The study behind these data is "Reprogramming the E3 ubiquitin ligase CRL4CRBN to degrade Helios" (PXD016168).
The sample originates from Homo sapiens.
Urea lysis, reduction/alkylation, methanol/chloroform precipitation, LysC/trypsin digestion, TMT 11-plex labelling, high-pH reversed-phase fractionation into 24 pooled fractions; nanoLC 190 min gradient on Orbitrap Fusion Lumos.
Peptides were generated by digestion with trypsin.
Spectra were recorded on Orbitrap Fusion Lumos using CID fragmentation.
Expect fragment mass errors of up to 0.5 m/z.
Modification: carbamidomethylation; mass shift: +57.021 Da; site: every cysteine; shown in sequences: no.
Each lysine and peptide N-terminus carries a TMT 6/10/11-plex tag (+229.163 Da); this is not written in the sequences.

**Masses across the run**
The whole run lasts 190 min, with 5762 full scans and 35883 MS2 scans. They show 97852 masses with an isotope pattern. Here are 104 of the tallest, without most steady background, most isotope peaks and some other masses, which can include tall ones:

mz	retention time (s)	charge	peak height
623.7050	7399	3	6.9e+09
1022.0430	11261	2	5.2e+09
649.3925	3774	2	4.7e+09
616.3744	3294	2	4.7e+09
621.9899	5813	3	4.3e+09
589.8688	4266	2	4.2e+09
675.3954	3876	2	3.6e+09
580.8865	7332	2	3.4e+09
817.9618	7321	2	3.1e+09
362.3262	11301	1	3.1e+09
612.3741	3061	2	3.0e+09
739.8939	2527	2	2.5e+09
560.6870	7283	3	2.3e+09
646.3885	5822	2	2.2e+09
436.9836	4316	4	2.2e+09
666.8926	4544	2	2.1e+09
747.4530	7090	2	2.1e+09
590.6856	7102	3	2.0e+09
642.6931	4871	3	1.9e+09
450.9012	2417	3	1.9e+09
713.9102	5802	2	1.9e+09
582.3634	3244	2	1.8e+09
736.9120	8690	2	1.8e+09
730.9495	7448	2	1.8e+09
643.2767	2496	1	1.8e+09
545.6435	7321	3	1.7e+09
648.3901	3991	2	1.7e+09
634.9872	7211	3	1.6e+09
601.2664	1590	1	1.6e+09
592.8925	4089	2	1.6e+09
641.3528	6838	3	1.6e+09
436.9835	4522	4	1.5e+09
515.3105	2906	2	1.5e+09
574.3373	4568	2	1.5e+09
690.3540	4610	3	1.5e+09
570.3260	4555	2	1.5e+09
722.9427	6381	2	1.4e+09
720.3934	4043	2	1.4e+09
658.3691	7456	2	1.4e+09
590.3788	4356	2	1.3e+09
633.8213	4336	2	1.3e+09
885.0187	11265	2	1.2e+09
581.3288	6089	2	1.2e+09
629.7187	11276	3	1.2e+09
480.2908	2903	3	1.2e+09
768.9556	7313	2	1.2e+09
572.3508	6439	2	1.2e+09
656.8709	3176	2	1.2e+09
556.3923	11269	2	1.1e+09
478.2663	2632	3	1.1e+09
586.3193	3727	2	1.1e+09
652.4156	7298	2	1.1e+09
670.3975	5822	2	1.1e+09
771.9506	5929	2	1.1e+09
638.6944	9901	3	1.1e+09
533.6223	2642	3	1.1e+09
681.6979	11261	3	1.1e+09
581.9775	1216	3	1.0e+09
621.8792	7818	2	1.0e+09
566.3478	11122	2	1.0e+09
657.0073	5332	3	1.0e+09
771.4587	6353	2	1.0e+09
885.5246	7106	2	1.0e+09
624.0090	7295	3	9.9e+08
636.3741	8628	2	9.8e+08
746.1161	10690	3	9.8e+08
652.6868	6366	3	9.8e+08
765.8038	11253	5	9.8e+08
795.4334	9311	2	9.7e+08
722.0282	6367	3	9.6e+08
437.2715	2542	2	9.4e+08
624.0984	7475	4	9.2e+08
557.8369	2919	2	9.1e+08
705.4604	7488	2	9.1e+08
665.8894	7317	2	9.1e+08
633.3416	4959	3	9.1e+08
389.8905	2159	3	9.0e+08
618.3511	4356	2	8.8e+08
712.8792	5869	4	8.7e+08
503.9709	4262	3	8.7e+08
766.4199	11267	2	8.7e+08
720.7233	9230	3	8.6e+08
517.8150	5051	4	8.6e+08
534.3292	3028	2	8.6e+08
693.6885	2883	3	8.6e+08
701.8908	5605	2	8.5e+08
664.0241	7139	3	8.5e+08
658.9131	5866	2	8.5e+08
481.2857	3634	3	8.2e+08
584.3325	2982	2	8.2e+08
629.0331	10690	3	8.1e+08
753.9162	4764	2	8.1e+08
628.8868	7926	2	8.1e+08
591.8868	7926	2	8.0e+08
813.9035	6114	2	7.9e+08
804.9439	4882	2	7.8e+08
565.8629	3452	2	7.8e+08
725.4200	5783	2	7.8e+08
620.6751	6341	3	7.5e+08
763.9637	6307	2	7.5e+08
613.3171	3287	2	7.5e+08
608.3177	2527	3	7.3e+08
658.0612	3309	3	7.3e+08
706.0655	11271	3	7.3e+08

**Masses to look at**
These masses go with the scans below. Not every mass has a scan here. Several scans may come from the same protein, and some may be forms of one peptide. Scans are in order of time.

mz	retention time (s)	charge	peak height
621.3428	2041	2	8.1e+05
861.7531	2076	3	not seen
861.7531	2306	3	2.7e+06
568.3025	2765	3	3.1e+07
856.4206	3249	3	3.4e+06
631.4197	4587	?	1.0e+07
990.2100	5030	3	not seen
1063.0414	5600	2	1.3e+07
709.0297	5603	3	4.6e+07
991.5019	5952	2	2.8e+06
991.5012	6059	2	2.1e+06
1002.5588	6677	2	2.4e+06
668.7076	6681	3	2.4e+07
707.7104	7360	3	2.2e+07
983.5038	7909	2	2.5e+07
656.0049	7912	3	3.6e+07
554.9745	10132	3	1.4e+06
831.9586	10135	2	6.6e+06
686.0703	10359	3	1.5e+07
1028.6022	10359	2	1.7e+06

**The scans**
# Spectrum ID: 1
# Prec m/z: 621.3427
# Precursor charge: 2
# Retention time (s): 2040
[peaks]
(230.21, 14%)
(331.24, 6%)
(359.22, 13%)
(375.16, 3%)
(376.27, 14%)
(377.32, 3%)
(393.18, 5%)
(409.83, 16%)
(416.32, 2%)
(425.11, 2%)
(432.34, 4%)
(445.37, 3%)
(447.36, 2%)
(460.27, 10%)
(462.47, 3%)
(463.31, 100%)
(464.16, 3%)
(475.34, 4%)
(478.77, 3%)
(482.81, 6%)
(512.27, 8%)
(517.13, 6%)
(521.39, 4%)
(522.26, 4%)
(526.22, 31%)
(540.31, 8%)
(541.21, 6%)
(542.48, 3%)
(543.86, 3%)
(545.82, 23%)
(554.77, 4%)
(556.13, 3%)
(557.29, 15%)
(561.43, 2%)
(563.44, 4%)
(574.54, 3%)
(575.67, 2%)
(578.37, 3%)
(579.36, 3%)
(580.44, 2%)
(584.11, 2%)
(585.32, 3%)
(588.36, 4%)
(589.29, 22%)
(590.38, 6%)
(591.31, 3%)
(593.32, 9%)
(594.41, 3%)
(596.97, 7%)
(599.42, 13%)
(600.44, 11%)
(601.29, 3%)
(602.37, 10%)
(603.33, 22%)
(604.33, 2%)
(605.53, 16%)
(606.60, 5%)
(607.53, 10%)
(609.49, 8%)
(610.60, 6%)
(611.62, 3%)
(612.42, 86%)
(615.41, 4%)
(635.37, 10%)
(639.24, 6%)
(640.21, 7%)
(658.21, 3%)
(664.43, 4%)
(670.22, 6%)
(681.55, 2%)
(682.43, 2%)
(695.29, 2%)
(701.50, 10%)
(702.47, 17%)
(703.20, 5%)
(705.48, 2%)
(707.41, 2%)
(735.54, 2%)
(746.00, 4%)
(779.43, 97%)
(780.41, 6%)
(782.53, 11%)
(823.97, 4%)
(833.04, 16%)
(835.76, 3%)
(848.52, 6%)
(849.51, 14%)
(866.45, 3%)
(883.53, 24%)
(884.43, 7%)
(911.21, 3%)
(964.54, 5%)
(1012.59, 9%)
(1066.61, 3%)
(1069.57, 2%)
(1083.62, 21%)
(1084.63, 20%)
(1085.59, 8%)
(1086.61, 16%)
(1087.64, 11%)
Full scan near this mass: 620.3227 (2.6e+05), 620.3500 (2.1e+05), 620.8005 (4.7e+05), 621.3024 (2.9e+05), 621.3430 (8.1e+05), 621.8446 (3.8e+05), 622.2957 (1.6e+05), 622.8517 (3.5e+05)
Top hit: ETFGDSK
Confidence: 98%
Protein: Alpha-1,3-mannosyl-glycoprotein 4-beta-N-acetylglucosaminyltransferase A (MGAT4A, Q9UM21)
Peak assignments: 376.27 [y1], 463.31 [y2], 578.37 [y3], 635.37 [y4], 782.53 [y5], 883.53 [y6], 359.22 [b1], 460.27 [b2], 664.43 [b4], 779.43 [b5], 589.29 [b3-H2O], 331.24 [a1], 432.34 [a2], 579.36 [a3], 612.42 [p-H2O^2+], 377.32 [y1 13C], 464.16 [y2 13C], 590.38 [b3-H2O 13C], 780.41 [b5 13C], 884.43 [y6 13C]

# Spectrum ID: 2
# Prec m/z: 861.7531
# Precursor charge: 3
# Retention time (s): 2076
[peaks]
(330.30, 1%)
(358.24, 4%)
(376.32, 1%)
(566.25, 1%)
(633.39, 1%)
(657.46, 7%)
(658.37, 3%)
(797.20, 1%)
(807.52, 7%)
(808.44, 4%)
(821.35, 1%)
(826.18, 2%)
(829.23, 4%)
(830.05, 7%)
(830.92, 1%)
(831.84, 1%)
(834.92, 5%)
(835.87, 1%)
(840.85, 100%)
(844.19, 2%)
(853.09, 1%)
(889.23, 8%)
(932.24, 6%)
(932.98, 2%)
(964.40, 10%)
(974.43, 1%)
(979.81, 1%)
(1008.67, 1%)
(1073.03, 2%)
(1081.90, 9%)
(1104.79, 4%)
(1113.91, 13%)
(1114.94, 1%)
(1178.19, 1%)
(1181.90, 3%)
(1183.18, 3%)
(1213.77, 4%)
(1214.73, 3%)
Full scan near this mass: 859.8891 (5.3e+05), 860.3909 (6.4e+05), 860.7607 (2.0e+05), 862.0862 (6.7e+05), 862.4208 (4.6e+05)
Top hit: QPSDGMERPSSLM(+15.99)DSSQEK
Confidence: 75%
Alternatives: QPSDGM(+15.99)ERPSSLMDSSQEK, 25%
Protein: Regulation of nuclear pre-mRNA domain-containing protein 2 (RPRD2, Q5VT52)
Peak assignments, taking the likeliest candidate: 807.52 [y5], 964.40 [y15^2+], 1113.91 [y18^2+], 358.24 [b1], 657.46 [b4], 889.23 [b14^2+], 658.37 [b4 13C], 808.44 [y5 13C]

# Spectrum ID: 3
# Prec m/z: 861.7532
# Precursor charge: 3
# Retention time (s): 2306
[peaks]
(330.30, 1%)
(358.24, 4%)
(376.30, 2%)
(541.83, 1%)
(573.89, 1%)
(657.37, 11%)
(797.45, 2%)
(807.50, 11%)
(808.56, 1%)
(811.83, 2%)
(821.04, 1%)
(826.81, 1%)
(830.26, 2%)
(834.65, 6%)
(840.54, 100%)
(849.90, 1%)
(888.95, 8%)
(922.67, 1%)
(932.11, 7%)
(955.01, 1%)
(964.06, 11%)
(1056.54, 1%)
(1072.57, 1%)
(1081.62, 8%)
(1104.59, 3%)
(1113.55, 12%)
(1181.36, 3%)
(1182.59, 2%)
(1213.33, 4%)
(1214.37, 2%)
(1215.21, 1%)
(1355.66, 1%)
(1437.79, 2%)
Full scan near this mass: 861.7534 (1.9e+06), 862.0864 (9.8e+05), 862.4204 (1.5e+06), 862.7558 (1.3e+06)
Top hit: QPSDGM(+15.99)ERPSSLMDSSQEK
Confidence: 95%
Protein: Regulation of nuclear pre-mRNA domain-containing protein 2 (RPRD2, Q5VT52)
Peak assignments: 376.30 [y1], 807.50 [y5], 1437.79 [y11], 797.45 [y12^2+], 964.06 [y15^2+], 1113.55 [y18^2+], 657.37 [b4], 888.95 [b14^2+], 808.56 [y5 13C]

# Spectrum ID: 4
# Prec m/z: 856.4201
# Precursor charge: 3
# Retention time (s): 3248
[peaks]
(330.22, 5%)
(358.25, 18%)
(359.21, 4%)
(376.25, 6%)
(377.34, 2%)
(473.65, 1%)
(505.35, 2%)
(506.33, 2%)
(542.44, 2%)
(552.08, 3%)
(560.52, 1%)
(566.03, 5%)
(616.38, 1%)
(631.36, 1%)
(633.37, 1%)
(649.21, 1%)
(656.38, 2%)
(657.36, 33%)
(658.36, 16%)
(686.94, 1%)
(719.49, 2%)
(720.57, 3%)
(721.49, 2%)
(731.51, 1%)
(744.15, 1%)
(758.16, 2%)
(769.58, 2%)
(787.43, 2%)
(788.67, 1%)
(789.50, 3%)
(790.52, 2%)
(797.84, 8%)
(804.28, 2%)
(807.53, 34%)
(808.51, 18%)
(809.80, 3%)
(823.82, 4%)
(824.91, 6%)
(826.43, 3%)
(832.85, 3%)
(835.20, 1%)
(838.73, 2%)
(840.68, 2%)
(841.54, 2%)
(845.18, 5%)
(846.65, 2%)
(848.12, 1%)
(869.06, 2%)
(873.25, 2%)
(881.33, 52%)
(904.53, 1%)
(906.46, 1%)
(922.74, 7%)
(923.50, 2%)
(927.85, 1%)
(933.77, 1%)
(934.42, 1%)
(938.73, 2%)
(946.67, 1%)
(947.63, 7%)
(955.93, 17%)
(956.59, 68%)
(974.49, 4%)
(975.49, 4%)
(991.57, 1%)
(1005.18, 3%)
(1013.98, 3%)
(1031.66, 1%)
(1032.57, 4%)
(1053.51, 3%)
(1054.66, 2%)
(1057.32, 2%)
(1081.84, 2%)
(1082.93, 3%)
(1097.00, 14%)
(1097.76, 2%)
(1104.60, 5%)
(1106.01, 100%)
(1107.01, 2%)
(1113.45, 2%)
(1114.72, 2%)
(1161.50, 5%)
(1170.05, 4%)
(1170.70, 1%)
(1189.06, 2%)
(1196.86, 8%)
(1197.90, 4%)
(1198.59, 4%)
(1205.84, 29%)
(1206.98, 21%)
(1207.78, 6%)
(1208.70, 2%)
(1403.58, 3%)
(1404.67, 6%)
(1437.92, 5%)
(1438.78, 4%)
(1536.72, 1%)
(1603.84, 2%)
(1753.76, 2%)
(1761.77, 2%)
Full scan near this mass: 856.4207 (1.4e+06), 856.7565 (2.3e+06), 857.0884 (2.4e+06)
Against scan 3, the neutral mass is about 16.00 Da lighter. The peaks in common include scan 3's b4, y1, y5 and y11. Shifted by that mass, divided by the ion's charge: that scan's b14^2+ to 881.33, y15^2+ to 955.93, y18^2+ to 1106.01.
Top hit: QPSDGMERPSSLMDSSQEK
Confidence: 99%
Protein: Regulation of nuclear pre-mRNA domain-containing protein 2 (RPRD2, Q5VT52)
Peak assignments: 376.25 [y1], 720.57 [y4], 807.53 [y5], 1053.51 [y7], 1437.92 [y11], 955.93 [y15^2+], 1106.01 [y18^2+], 358.25 [b1], 657.36 [b4], 974.49 [b7], 566.03 [b8^2+], 758.16 [b12^2+], 881.33 [b14^2+], 789.50 [y5-H2O], 1113.45 [b8-NH3], 330.22 [a1], 377.34 [y1 13C], 658.36 [b4 13C], 721.49 [y4 13C], 808.51 [y5 13C], 1054.66 [y7 13C], 1438.78 [y11 13C]

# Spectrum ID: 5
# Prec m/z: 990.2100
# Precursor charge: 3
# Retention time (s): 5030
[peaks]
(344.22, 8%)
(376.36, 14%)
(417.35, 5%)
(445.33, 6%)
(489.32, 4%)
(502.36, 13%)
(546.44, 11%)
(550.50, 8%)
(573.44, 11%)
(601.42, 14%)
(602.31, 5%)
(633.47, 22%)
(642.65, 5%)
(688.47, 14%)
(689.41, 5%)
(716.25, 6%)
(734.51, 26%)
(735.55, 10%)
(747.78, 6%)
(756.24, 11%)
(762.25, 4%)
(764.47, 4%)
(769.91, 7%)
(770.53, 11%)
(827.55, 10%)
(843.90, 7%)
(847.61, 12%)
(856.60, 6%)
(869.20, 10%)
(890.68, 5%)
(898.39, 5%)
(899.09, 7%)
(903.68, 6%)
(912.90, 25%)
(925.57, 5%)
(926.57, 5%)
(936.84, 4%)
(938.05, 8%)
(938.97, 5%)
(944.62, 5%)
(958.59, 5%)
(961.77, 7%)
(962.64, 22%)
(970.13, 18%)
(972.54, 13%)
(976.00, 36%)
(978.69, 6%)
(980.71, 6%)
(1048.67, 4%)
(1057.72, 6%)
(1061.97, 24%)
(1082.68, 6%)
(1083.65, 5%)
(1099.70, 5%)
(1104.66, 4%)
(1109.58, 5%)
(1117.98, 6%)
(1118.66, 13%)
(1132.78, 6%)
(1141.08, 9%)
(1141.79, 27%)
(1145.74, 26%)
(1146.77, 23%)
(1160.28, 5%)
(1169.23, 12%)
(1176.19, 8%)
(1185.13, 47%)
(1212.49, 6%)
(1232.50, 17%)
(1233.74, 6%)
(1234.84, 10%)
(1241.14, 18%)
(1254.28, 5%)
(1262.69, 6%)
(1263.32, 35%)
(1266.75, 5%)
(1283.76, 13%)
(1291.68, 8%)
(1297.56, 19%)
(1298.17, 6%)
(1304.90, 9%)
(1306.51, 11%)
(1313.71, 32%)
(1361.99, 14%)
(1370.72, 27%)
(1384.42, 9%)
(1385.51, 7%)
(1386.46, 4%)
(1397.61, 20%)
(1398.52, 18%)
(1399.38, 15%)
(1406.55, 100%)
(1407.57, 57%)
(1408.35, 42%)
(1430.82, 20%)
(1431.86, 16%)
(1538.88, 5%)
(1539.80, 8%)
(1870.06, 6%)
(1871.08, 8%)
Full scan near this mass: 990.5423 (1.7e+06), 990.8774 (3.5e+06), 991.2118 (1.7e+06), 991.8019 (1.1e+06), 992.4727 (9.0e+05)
Top hit: NTGVSPASRPSPGTPTSPSNLTSGLK
Confidence: 99%
Protein: Regulation of nuclear pre-mRNA domain-containing protein 2 (RPRD2, Q5VT52)
Peak assignments: 376.36 [y1], 489.32 [y2], 546.44 [y3], 633.47 [y4], 734.51 [y5], 847.61 [y6], 961.77 [y7], 1048.67 [y8], 1145.74 [y9], 1430.82 [y12], 1870.06 [y17], 1141.08 [y21^2+], 1185.13 [y22^2+], 1262.69 [y24^2+], 344.22 [b1], 445.33 [b2], 502.36 [b3], 601.42 [b4], 688.47 [b5], 856.60 [b7], 1099.70 [b9], 550.50 [b9^2+], 1283.76 [b11], 1538.88 [b14], 769.91 [b14^2+], 869.20 [b16^2+], 912.90 [b17^2+], 1061.97 [b20^2+], 1297.56 [b25^2+], 944.62 [y7-NH3], 925.57 [b8-H2O], 1082.68 [b9-NH3], 1266.75 [b11-NH3], 903.68 [b17-H2O^2+], 417.35 [a2], 573.44 [a4 or y9^2+], 602.31 [b4 13C], 689.41 [b5 13C], 735.55 [y5 13C], 1146.77 [y9 13C], 1431.86 [y12 13C], 1871.08 [y17 13C]

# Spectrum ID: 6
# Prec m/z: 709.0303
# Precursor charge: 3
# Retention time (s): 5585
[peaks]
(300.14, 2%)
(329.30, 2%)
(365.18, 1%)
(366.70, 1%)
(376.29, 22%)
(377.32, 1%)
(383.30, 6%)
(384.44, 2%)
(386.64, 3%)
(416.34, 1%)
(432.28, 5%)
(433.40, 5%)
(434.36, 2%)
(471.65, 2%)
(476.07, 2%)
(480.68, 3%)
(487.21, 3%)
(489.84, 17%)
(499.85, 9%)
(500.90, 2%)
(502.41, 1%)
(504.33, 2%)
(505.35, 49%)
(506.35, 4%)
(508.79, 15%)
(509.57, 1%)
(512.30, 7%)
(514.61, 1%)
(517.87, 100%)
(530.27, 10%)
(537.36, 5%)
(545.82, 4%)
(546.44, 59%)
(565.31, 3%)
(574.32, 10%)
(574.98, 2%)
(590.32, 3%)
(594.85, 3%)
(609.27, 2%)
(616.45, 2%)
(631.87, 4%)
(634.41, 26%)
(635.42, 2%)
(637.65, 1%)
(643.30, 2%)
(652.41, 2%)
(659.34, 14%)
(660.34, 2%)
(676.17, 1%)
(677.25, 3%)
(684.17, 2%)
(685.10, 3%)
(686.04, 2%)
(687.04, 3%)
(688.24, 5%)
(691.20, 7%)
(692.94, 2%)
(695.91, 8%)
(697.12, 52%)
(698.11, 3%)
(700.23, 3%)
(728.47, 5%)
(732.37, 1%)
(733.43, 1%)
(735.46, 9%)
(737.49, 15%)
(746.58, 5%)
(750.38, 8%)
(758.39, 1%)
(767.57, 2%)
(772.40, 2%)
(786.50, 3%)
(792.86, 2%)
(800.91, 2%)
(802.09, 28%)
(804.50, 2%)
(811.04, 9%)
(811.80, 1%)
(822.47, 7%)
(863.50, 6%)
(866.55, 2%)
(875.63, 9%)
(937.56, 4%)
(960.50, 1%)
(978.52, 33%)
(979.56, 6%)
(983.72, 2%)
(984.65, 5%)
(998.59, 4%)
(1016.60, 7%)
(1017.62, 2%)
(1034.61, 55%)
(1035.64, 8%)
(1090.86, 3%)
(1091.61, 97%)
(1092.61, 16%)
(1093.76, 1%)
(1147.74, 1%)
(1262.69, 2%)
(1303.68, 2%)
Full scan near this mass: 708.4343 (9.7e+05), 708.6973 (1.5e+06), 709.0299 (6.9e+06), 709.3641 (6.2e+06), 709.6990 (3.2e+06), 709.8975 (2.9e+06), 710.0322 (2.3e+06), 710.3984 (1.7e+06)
Top hit: VSSSCLDLPDSTEEK
Confidence: 99%
Protein: Regulation of nuclear pre-mRNA domain-containing protein 2 (RPRD2, Q5VT52)
Peak assignments: 376.29 [y1], 505.35 [y2], 634.41 [y3], 735.46 [y4], 822.47 [y5], 937.56 [y6], 1034.61 [y7], 517.87 [y7^2+], 574.32 [y8^2+], 1262.69 [y9], 631.87 [y9^2+], 329.30 [b1], 590.32 [b4], 750.38 [b5], 863.50 [b6], 978.52 [b7], 489.84 [b7^2+], 1091.61 [b8], 546.44 [b8^2+], 594.85 [b9^2+], 1303.68 [b10], 652.41 [b10^2+], 695.91 [b11^2+], 746.58 [b12^2+], 811.04 [b13^2+], 875.63 [b14^2+], 616.45 [y3-H2O], 1016.60 [y7-H2O], 508.79 [y7-H2O^2+], 537.36 [b8-H2O^2+], 737.49 [b12-H2O^2+], 802.09 [b13-H2O^2+], 377.32 [y1 13C], 506.35 [y2 13C], 635.42 [y3 13C], 979.56 [b7 13C], 1017.62 [y7-H2O 13C], 1035.64 [y7 13C], 1092.61 [b8 13C]

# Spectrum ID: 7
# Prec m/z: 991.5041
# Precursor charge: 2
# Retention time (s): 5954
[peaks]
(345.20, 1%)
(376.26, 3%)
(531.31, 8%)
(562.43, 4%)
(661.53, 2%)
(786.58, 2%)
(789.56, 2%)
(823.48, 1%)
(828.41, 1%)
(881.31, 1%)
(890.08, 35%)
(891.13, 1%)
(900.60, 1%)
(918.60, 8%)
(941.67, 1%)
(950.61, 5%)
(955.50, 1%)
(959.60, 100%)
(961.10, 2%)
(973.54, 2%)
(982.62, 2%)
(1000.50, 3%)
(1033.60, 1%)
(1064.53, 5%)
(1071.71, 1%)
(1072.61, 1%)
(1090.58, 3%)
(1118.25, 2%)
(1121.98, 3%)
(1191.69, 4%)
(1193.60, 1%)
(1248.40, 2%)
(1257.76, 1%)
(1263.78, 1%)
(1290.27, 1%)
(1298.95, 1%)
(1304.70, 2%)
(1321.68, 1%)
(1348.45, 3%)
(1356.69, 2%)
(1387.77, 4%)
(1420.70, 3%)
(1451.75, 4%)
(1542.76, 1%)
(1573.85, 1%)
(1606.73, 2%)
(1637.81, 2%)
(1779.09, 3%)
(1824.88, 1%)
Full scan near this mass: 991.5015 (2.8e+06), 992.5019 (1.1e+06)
Top hit: DADM(+15.99)LTGDEQVWK
Confidence: 99%
Protein: Histone-lysine N-methyltransferase SMYD3 (SMYD3, Q9H7B4)
Peak assignments: 376.26 [y1], 562.43 [y2], 789.56 [y4], 918.60 [y5], 1090.58 [y7], 1191.69 [y8], 1451.75 [y10], 345.20 [b1], 531.31 [b3], 1064.53 [b8], 1193.60 [b9], 1420.70 [b11], 1606.73 [b12]

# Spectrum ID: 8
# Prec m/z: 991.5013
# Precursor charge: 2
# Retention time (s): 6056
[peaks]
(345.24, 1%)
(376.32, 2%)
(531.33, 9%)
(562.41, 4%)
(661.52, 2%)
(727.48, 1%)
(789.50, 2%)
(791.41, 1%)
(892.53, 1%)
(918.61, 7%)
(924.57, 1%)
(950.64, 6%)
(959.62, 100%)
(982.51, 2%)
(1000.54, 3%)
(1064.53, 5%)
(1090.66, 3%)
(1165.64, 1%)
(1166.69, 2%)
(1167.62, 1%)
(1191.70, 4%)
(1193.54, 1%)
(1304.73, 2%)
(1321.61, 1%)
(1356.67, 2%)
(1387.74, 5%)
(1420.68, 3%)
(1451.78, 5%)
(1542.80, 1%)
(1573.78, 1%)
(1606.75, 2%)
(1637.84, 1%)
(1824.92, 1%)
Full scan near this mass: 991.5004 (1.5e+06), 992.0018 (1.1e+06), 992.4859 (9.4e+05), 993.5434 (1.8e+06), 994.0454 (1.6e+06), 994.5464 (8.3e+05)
The same precursor as scan 7, but 2 min later. The peaks in common include scan 7's b12, y1, y2, y4, y5, y7, y8 and y10.
Top hit: DADM(+15.99)LTGDEQVWK
Confidence: 99%
Protein: Histone-lysine N-methyltransferase SMYD3 (SMYD3, Q9H7B4)
Peak assignments: 376.32 [y1], 562.41 [y2], 661.52 [y3], 789.50 [y4], 918.61 [y5], 1090.66 [y7], 1191.70 [y8], 1451.78 [y10], 345.24 [b1], 531.33 [b3], 791.41 [b5], 892.53 [b6], 1064.53 [b8], 1193.54 [b9], 1321.61 [b10], 1420.68 [b11], 1606.75 [b12]

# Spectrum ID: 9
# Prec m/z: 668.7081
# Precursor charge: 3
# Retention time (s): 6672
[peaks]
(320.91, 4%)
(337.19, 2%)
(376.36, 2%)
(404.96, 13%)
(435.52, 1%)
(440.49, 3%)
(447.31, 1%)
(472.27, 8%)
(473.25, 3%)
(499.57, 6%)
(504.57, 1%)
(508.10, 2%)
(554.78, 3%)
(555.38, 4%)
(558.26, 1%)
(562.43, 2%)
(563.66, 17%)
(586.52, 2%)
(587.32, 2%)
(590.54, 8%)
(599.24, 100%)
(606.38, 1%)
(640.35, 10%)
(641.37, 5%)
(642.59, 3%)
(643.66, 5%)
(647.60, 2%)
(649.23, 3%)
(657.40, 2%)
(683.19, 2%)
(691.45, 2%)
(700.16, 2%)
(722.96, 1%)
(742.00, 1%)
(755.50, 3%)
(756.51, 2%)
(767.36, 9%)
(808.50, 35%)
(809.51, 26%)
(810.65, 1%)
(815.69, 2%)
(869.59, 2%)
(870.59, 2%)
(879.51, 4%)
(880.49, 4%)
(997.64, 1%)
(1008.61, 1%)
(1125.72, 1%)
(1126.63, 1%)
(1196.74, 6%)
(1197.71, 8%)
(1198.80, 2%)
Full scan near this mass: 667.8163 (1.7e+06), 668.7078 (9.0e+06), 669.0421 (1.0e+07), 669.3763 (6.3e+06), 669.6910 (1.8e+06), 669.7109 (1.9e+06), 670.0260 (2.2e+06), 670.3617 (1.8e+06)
Top hit: ILADLNQQAPAPAPAER
Confidence: 99%
Protein: Krueppel-like factor 13 (KLF13, Q9Y2Y9)
Peak assignments: 472.27 [y4], 640.35 [y6], 320.91 [y6^2+], 808.50 [y8], 404.96 [y8^2+], 879.51 [y9], 440.49 [y9^2+], 755.50 [b5], 1125.72 [b8], 563.66 [b8^2+], 1196.74 [b9], 599.24 [b9^2+], 683.19 [b11^2+], 767.36 [b13^2+], 815.69 [b14^2+], 473.25 [y4 13C], 641.37 [y6 13C], 756.51 [b5 13C]

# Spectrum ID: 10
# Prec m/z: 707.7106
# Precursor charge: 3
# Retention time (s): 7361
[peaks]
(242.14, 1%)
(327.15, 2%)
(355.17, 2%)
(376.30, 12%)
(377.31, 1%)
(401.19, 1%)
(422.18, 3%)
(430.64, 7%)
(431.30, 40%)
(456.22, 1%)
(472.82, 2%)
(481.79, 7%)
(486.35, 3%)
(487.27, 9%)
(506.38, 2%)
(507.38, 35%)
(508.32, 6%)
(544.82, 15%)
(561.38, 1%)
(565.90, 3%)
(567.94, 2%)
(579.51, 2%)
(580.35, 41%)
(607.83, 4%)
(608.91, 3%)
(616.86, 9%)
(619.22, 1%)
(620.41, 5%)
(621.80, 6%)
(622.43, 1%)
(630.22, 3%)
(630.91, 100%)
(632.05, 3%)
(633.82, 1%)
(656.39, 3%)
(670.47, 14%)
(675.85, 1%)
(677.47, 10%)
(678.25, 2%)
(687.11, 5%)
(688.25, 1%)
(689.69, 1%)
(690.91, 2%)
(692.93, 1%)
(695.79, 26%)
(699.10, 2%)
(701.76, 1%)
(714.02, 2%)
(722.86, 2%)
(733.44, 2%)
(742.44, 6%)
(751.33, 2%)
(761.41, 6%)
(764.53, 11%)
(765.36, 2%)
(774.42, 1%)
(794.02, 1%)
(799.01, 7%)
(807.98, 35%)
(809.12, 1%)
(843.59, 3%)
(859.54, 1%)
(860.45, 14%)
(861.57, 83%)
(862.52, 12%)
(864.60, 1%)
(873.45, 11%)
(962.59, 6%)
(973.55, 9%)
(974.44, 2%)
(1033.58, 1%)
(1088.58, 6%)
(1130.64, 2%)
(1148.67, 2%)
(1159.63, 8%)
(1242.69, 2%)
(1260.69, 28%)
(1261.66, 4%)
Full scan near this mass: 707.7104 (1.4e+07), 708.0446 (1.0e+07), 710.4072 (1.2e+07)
Top hit: SEDAEVLDATPSGIMK
Confidence: 99%
Protein: WD repeat-containing protein 44 (WDR44, Q5JSH3)
Peak assignments: 376.30 [y1], 507.38 [y2], 620.41 [y3], 677.47 [y4], 764.53 [y5], 861.57 [y6], 431.30 [y6^2+], 962.59 [y7], 481.79 [y7^2+], 1148.67 [y9], 761.41 [b5], 860.45 [b6], 973.55 [b7], 487.27 [b7^2+], 1088.58 [b8], 544.82 [b8^2+], 1159.63 [b9], 580.35 [b9^2+], 1260.69 [b10], 630.91 [b10^2+], 722.86 [b12^2+], 807.98 [b14^2+], 873.45 [b15^2+], 843.59 [y6-H2O], 1130.64 [y9-H2O], 565.90 [y9-H2O^2+], 1242.69 [b10-H2O], 621.80 [b10-H2O^2+], 670.47 [b11-H2O^2+], 714.02 [b12-H2O^2+], 742.44 [b13-H2O^2+], 799.01 [b14-H2O^2+], 377.31 [y1 13C], 765.36 [y5 13C], 862.52 [y6 13C], 974.44 [b7 13C]

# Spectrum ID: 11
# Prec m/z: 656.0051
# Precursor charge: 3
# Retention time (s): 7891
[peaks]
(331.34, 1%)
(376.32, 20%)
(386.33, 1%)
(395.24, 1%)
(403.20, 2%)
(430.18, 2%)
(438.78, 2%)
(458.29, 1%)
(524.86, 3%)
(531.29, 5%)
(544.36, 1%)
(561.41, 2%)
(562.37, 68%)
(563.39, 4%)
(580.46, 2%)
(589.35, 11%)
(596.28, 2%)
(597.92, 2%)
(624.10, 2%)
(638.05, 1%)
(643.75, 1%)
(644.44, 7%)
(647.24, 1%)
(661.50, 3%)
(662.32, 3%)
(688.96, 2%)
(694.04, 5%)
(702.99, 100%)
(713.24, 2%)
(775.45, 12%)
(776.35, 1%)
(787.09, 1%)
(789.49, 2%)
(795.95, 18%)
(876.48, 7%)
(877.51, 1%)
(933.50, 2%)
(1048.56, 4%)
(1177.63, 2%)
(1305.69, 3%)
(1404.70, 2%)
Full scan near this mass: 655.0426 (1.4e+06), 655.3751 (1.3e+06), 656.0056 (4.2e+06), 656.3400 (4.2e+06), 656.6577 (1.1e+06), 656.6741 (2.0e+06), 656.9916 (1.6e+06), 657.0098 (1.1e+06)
Relative to scan 8, this peptide measures about 15.99 Da lighter. Recurring here: that scan's b3, y1, y2, y3 and y4. Moved by the same mass: that scan's b5 to 775.45, b6 to 876.48, b8 to 1048.56, b9 to 1177.63, b10 to 1305.69.
Top hit: DADMLTGDEQVWK
Confidence: 99%
Protein: Histone-lysine N-methyltransferase SMYD3 (SMYD3, Q9H7B4)
Peak assignments: 376.32 [y1], 562.37 [y2], 661.50 [y3], 789.49 [y4], 531.29 [b3], 775.45 [b5], 876.48 [b6], 438.78 [b6^2+], 933.50 [b7], 1048.56 [b8], 524.86 [b8^2+], 1177.63 [b9], 589.35 [b9^2+], 1305.69 [b10], 1404.70 [b11], 702.99 [b11^2+], 795.95 [b12^2+], 694.04 [b11-H2O^2+], 563.39 [y2 13C], 776.35 [b5 13C], 877.51 [b6 13C]

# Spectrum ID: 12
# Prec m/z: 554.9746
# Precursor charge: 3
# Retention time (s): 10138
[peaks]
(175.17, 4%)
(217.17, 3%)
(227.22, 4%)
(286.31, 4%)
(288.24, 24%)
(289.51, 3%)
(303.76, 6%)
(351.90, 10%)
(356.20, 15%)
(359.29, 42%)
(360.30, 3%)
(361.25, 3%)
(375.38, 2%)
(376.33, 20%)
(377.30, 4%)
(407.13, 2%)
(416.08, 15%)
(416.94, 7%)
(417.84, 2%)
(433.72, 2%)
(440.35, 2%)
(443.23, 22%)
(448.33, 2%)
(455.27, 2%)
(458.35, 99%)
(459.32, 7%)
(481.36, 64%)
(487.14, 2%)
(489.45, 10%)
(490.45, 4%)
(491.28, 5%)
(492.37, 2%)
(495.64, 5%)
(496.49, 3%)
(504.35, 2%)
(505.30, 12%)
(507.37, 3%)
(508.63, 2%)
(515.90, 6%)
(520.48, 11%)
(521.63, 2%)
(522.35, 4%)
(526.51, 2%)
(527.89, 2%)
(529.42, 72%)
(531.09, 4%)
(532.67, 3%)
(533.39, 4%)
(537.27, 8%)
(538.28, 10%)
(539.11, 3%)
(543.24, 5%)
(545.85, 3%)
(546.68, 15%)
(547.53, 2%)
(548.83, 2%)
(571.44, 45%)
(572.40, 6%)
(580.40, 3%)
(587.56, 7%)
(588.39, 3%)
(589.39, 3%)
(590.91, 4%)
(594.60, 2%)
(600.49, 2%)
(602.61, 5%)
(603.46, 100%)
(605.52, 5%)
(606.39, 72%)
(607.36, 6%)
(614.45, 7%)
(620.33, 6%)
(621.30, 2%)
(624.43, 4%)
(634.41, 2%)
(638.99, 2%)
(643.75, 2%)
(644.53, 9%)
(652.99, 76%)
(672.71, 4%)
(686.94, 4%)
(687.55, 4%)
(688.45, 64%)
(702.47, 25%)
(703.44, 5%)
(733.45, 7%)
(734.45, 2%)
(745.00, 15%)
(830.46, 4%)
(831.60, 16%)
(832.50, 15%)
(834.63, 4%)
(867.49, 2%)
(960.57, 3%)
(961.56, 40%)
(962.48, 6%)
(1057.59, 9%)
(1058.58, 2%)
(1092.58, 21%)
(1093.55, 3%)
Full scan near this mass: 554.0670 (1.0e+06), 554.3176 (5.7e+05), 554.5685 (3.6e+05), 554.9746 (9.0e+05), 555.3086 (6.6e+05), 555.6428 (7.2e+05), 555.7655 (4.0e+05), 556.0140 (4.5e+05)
Top hit: NVYPEEMIVALR
Confidence: 99%
Protein: Regulation of nuclear pre-mRNA domain-containing protein 2 (RPRD2, Q5VT52)
Peak assignments: 175.17 [y1], 288.24 [y2], 359.29 [y3], 458.35 [y4], 571.44 [y5], 702.47 [y6], 351.90 [y6^2+], 831.60 [y7], 960.57 [y8], 1057.59 [y9], 529.42 [y9^2+], 443.23 [b2], 606.39 [b3], 961.56 [b6], 1092.58 [b7], 546.68 [b7^2+], 603.46 [b8^2+], 652.99 [b9^2+], 688.45 [b10^2+], 745.00 [b11^2+], 440.35 [y4-H2O], 520.48 [y9-H2O^2+], 589.39 [b3-NH3], 360.30 [y3 13C], 459.32 [y4 13C], 572.40 [y5 13C], 607.36 [b3 13C], 962.48 [b6 13C], 1058.58 [y9 13C], 1093.55 [b7 13C]

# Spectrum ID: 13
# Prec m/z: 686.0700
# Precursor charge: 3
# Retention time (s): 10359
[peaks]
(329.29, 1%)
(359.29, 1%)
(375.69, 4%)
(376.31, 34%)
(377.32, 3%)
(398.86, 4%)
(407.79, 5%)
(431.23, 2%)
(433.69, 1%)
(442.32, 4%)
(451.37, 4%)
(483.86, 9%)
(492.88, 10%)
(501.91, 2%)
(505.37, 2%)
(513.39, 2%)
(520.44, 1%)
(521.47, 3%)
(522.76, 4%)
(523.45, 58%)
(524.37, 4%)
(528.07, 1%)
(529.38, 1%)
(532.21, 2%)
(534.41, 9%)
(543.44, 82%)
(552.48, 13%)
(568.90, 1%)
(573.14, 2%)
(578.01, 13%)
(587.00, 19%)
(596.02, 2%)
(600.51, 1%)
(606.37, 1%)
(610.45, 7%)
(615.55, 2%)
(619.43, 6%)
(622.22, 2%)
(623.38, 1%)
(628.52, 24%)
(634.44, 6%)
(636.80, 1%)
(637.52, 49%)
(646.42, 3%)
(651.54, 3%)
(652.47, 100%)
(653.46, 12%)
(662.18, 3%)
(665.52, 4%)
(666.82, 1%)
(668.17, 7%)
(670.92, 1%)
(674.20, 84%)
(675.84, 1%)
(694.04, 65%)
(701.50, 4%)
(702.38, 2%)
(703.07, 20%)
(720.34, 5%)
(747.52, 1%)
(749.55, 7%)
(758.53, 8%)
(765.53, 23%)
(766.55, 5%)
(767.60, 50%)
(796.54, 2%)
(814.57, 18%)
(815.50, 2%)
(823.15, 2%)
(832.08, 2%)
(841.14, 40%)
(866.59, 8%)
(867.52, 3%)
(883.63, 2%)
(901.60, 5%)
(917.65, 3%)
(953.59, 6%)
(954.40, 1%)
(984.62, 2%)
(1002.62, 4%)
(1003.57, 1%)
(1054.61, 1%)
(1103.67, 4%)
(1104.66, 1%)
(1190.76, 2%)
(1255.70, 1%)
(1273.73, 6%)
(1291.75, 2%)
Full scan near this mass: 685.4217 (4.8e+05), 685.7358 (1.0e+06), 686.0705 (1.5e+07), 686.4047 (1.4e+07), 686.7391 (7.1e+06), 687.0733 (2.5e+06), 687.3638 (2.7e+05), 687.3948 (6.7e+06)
Top hit: VLASTISTTSTIEFK
Confidence: 99%
Protein: Regulation of nuclear pre-mRNA domain-containing protein 2 (RPRD2, Q5VT52)
Peak assignments: 376.31 [y1], 523.45 [y2], 652.47 [y3], 765.53 [y4], 866.59 [y5], 953.59 [y6], 1054.61 [y7], 701.50 [b5], 814.57 [b6], 901.60 [b7], 451.37 [b7^2+], 1002.62 [b8], 1103.67 [b9], 552.48 [b9^2+], 1190.76 [b10], 1291.75 [b11], 646.42 [b11^2+], 703.07 [b12^2+], 767.60 [b13^2+], 841.14 [b14^2+], 505.37 [y2-H2O], 634.44 [y3-H2O], 796.54 [b6-H2O], 984.62 [b8-H2O], 492.88 [b8-H2O^2+], 543.44 [b9-H2O^2+], 587.00 [b10-H2O^2+], 1273.73 [b11-H2O], 637.52 [b11-H2O^2+], 694.04 [b12-H2O^2+], 758.53 [b13-H2O^2+], 832.08 [b14-H2O^2+], 377.32 [y1 13C], 524.37 [y2 13C], 653.46 [y3 13C], 702.38 [b5 13C], 766.55 [y4 13C], 815.50 [b6 13C], 867.52 [y5 13C], 954.40 [y6 13C], 1003.57 [b8 13C], 1104.66 [b9 13C]

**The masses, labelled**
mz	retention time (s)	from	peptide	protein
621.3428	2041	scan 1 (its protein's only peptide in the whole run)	ETFGDSK	MGAT4A (rests on one peptide)
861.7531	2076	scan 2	QPSDGMERPSSLM(+15.99)DSSQEK (site uncertain)	RPRD2
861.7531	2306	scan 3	QPSDGM(+15.99)ERPSSLMDSSQEK	RPRD2
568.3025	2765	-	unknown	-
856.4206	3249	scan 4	QPSDGMERPSSLMDSSQEK	RPRD2
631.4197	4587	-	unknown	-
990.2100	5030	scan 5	NTGVSPASRPSPGTPTSPSNLTSGLK	RPRD2
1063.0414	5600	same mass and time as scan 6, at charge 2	VSSSCLDLPDSTEEK	RPRD2
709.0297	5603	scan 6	VSSSCLDLPDSTEEK	RPRD2
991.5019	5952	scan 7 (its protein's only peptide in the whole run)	DADM(+15.99)LTGDEQVWK	SMYD3 (rests on one peptide)
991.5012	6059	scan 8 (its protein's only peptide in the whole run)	DADM(+15.99)LTGDEQVWK	SMYD3 (rests on one peptide)
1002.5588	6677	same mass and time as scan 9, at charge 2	ILADLNQQAPAPAPAER	KLF13
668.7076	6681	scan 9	ILADLNQQAPAPAPAER	KLF13
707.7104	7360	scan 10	SEDAEVLDATPSGIMK	WDR44
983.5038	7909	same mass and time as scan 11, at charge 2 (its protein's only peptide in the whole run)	DADMLTGDEQVWK	SMYD3 (rests on one peptide)
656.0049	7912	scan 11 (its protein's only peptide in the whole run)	DADMLTGDEQVWK	SMYD3 (rests on one peptide)
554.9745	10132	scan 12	NVYPEEMIVALR	RPRD2
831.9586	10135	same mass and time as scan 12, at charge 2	NVYPEEMIVALR	RPRD2
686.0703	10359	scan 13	VLASTISTTSTIEFK	RPRD2
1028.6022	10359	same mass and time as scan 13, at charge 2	VLASTISTTSTIEFK	RPRD2

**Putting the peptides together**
- Scans 2, 3, 4, 5, 6, 12 and 13: 5 peptides of Regulation of nuclear pre-mRNA domain-containing protein 2 (RPRD2, Q5VT52). These scans cover residues 131-142, 469-494, 802-820, 996-1010 and 1067-1081 of its 1461 residues.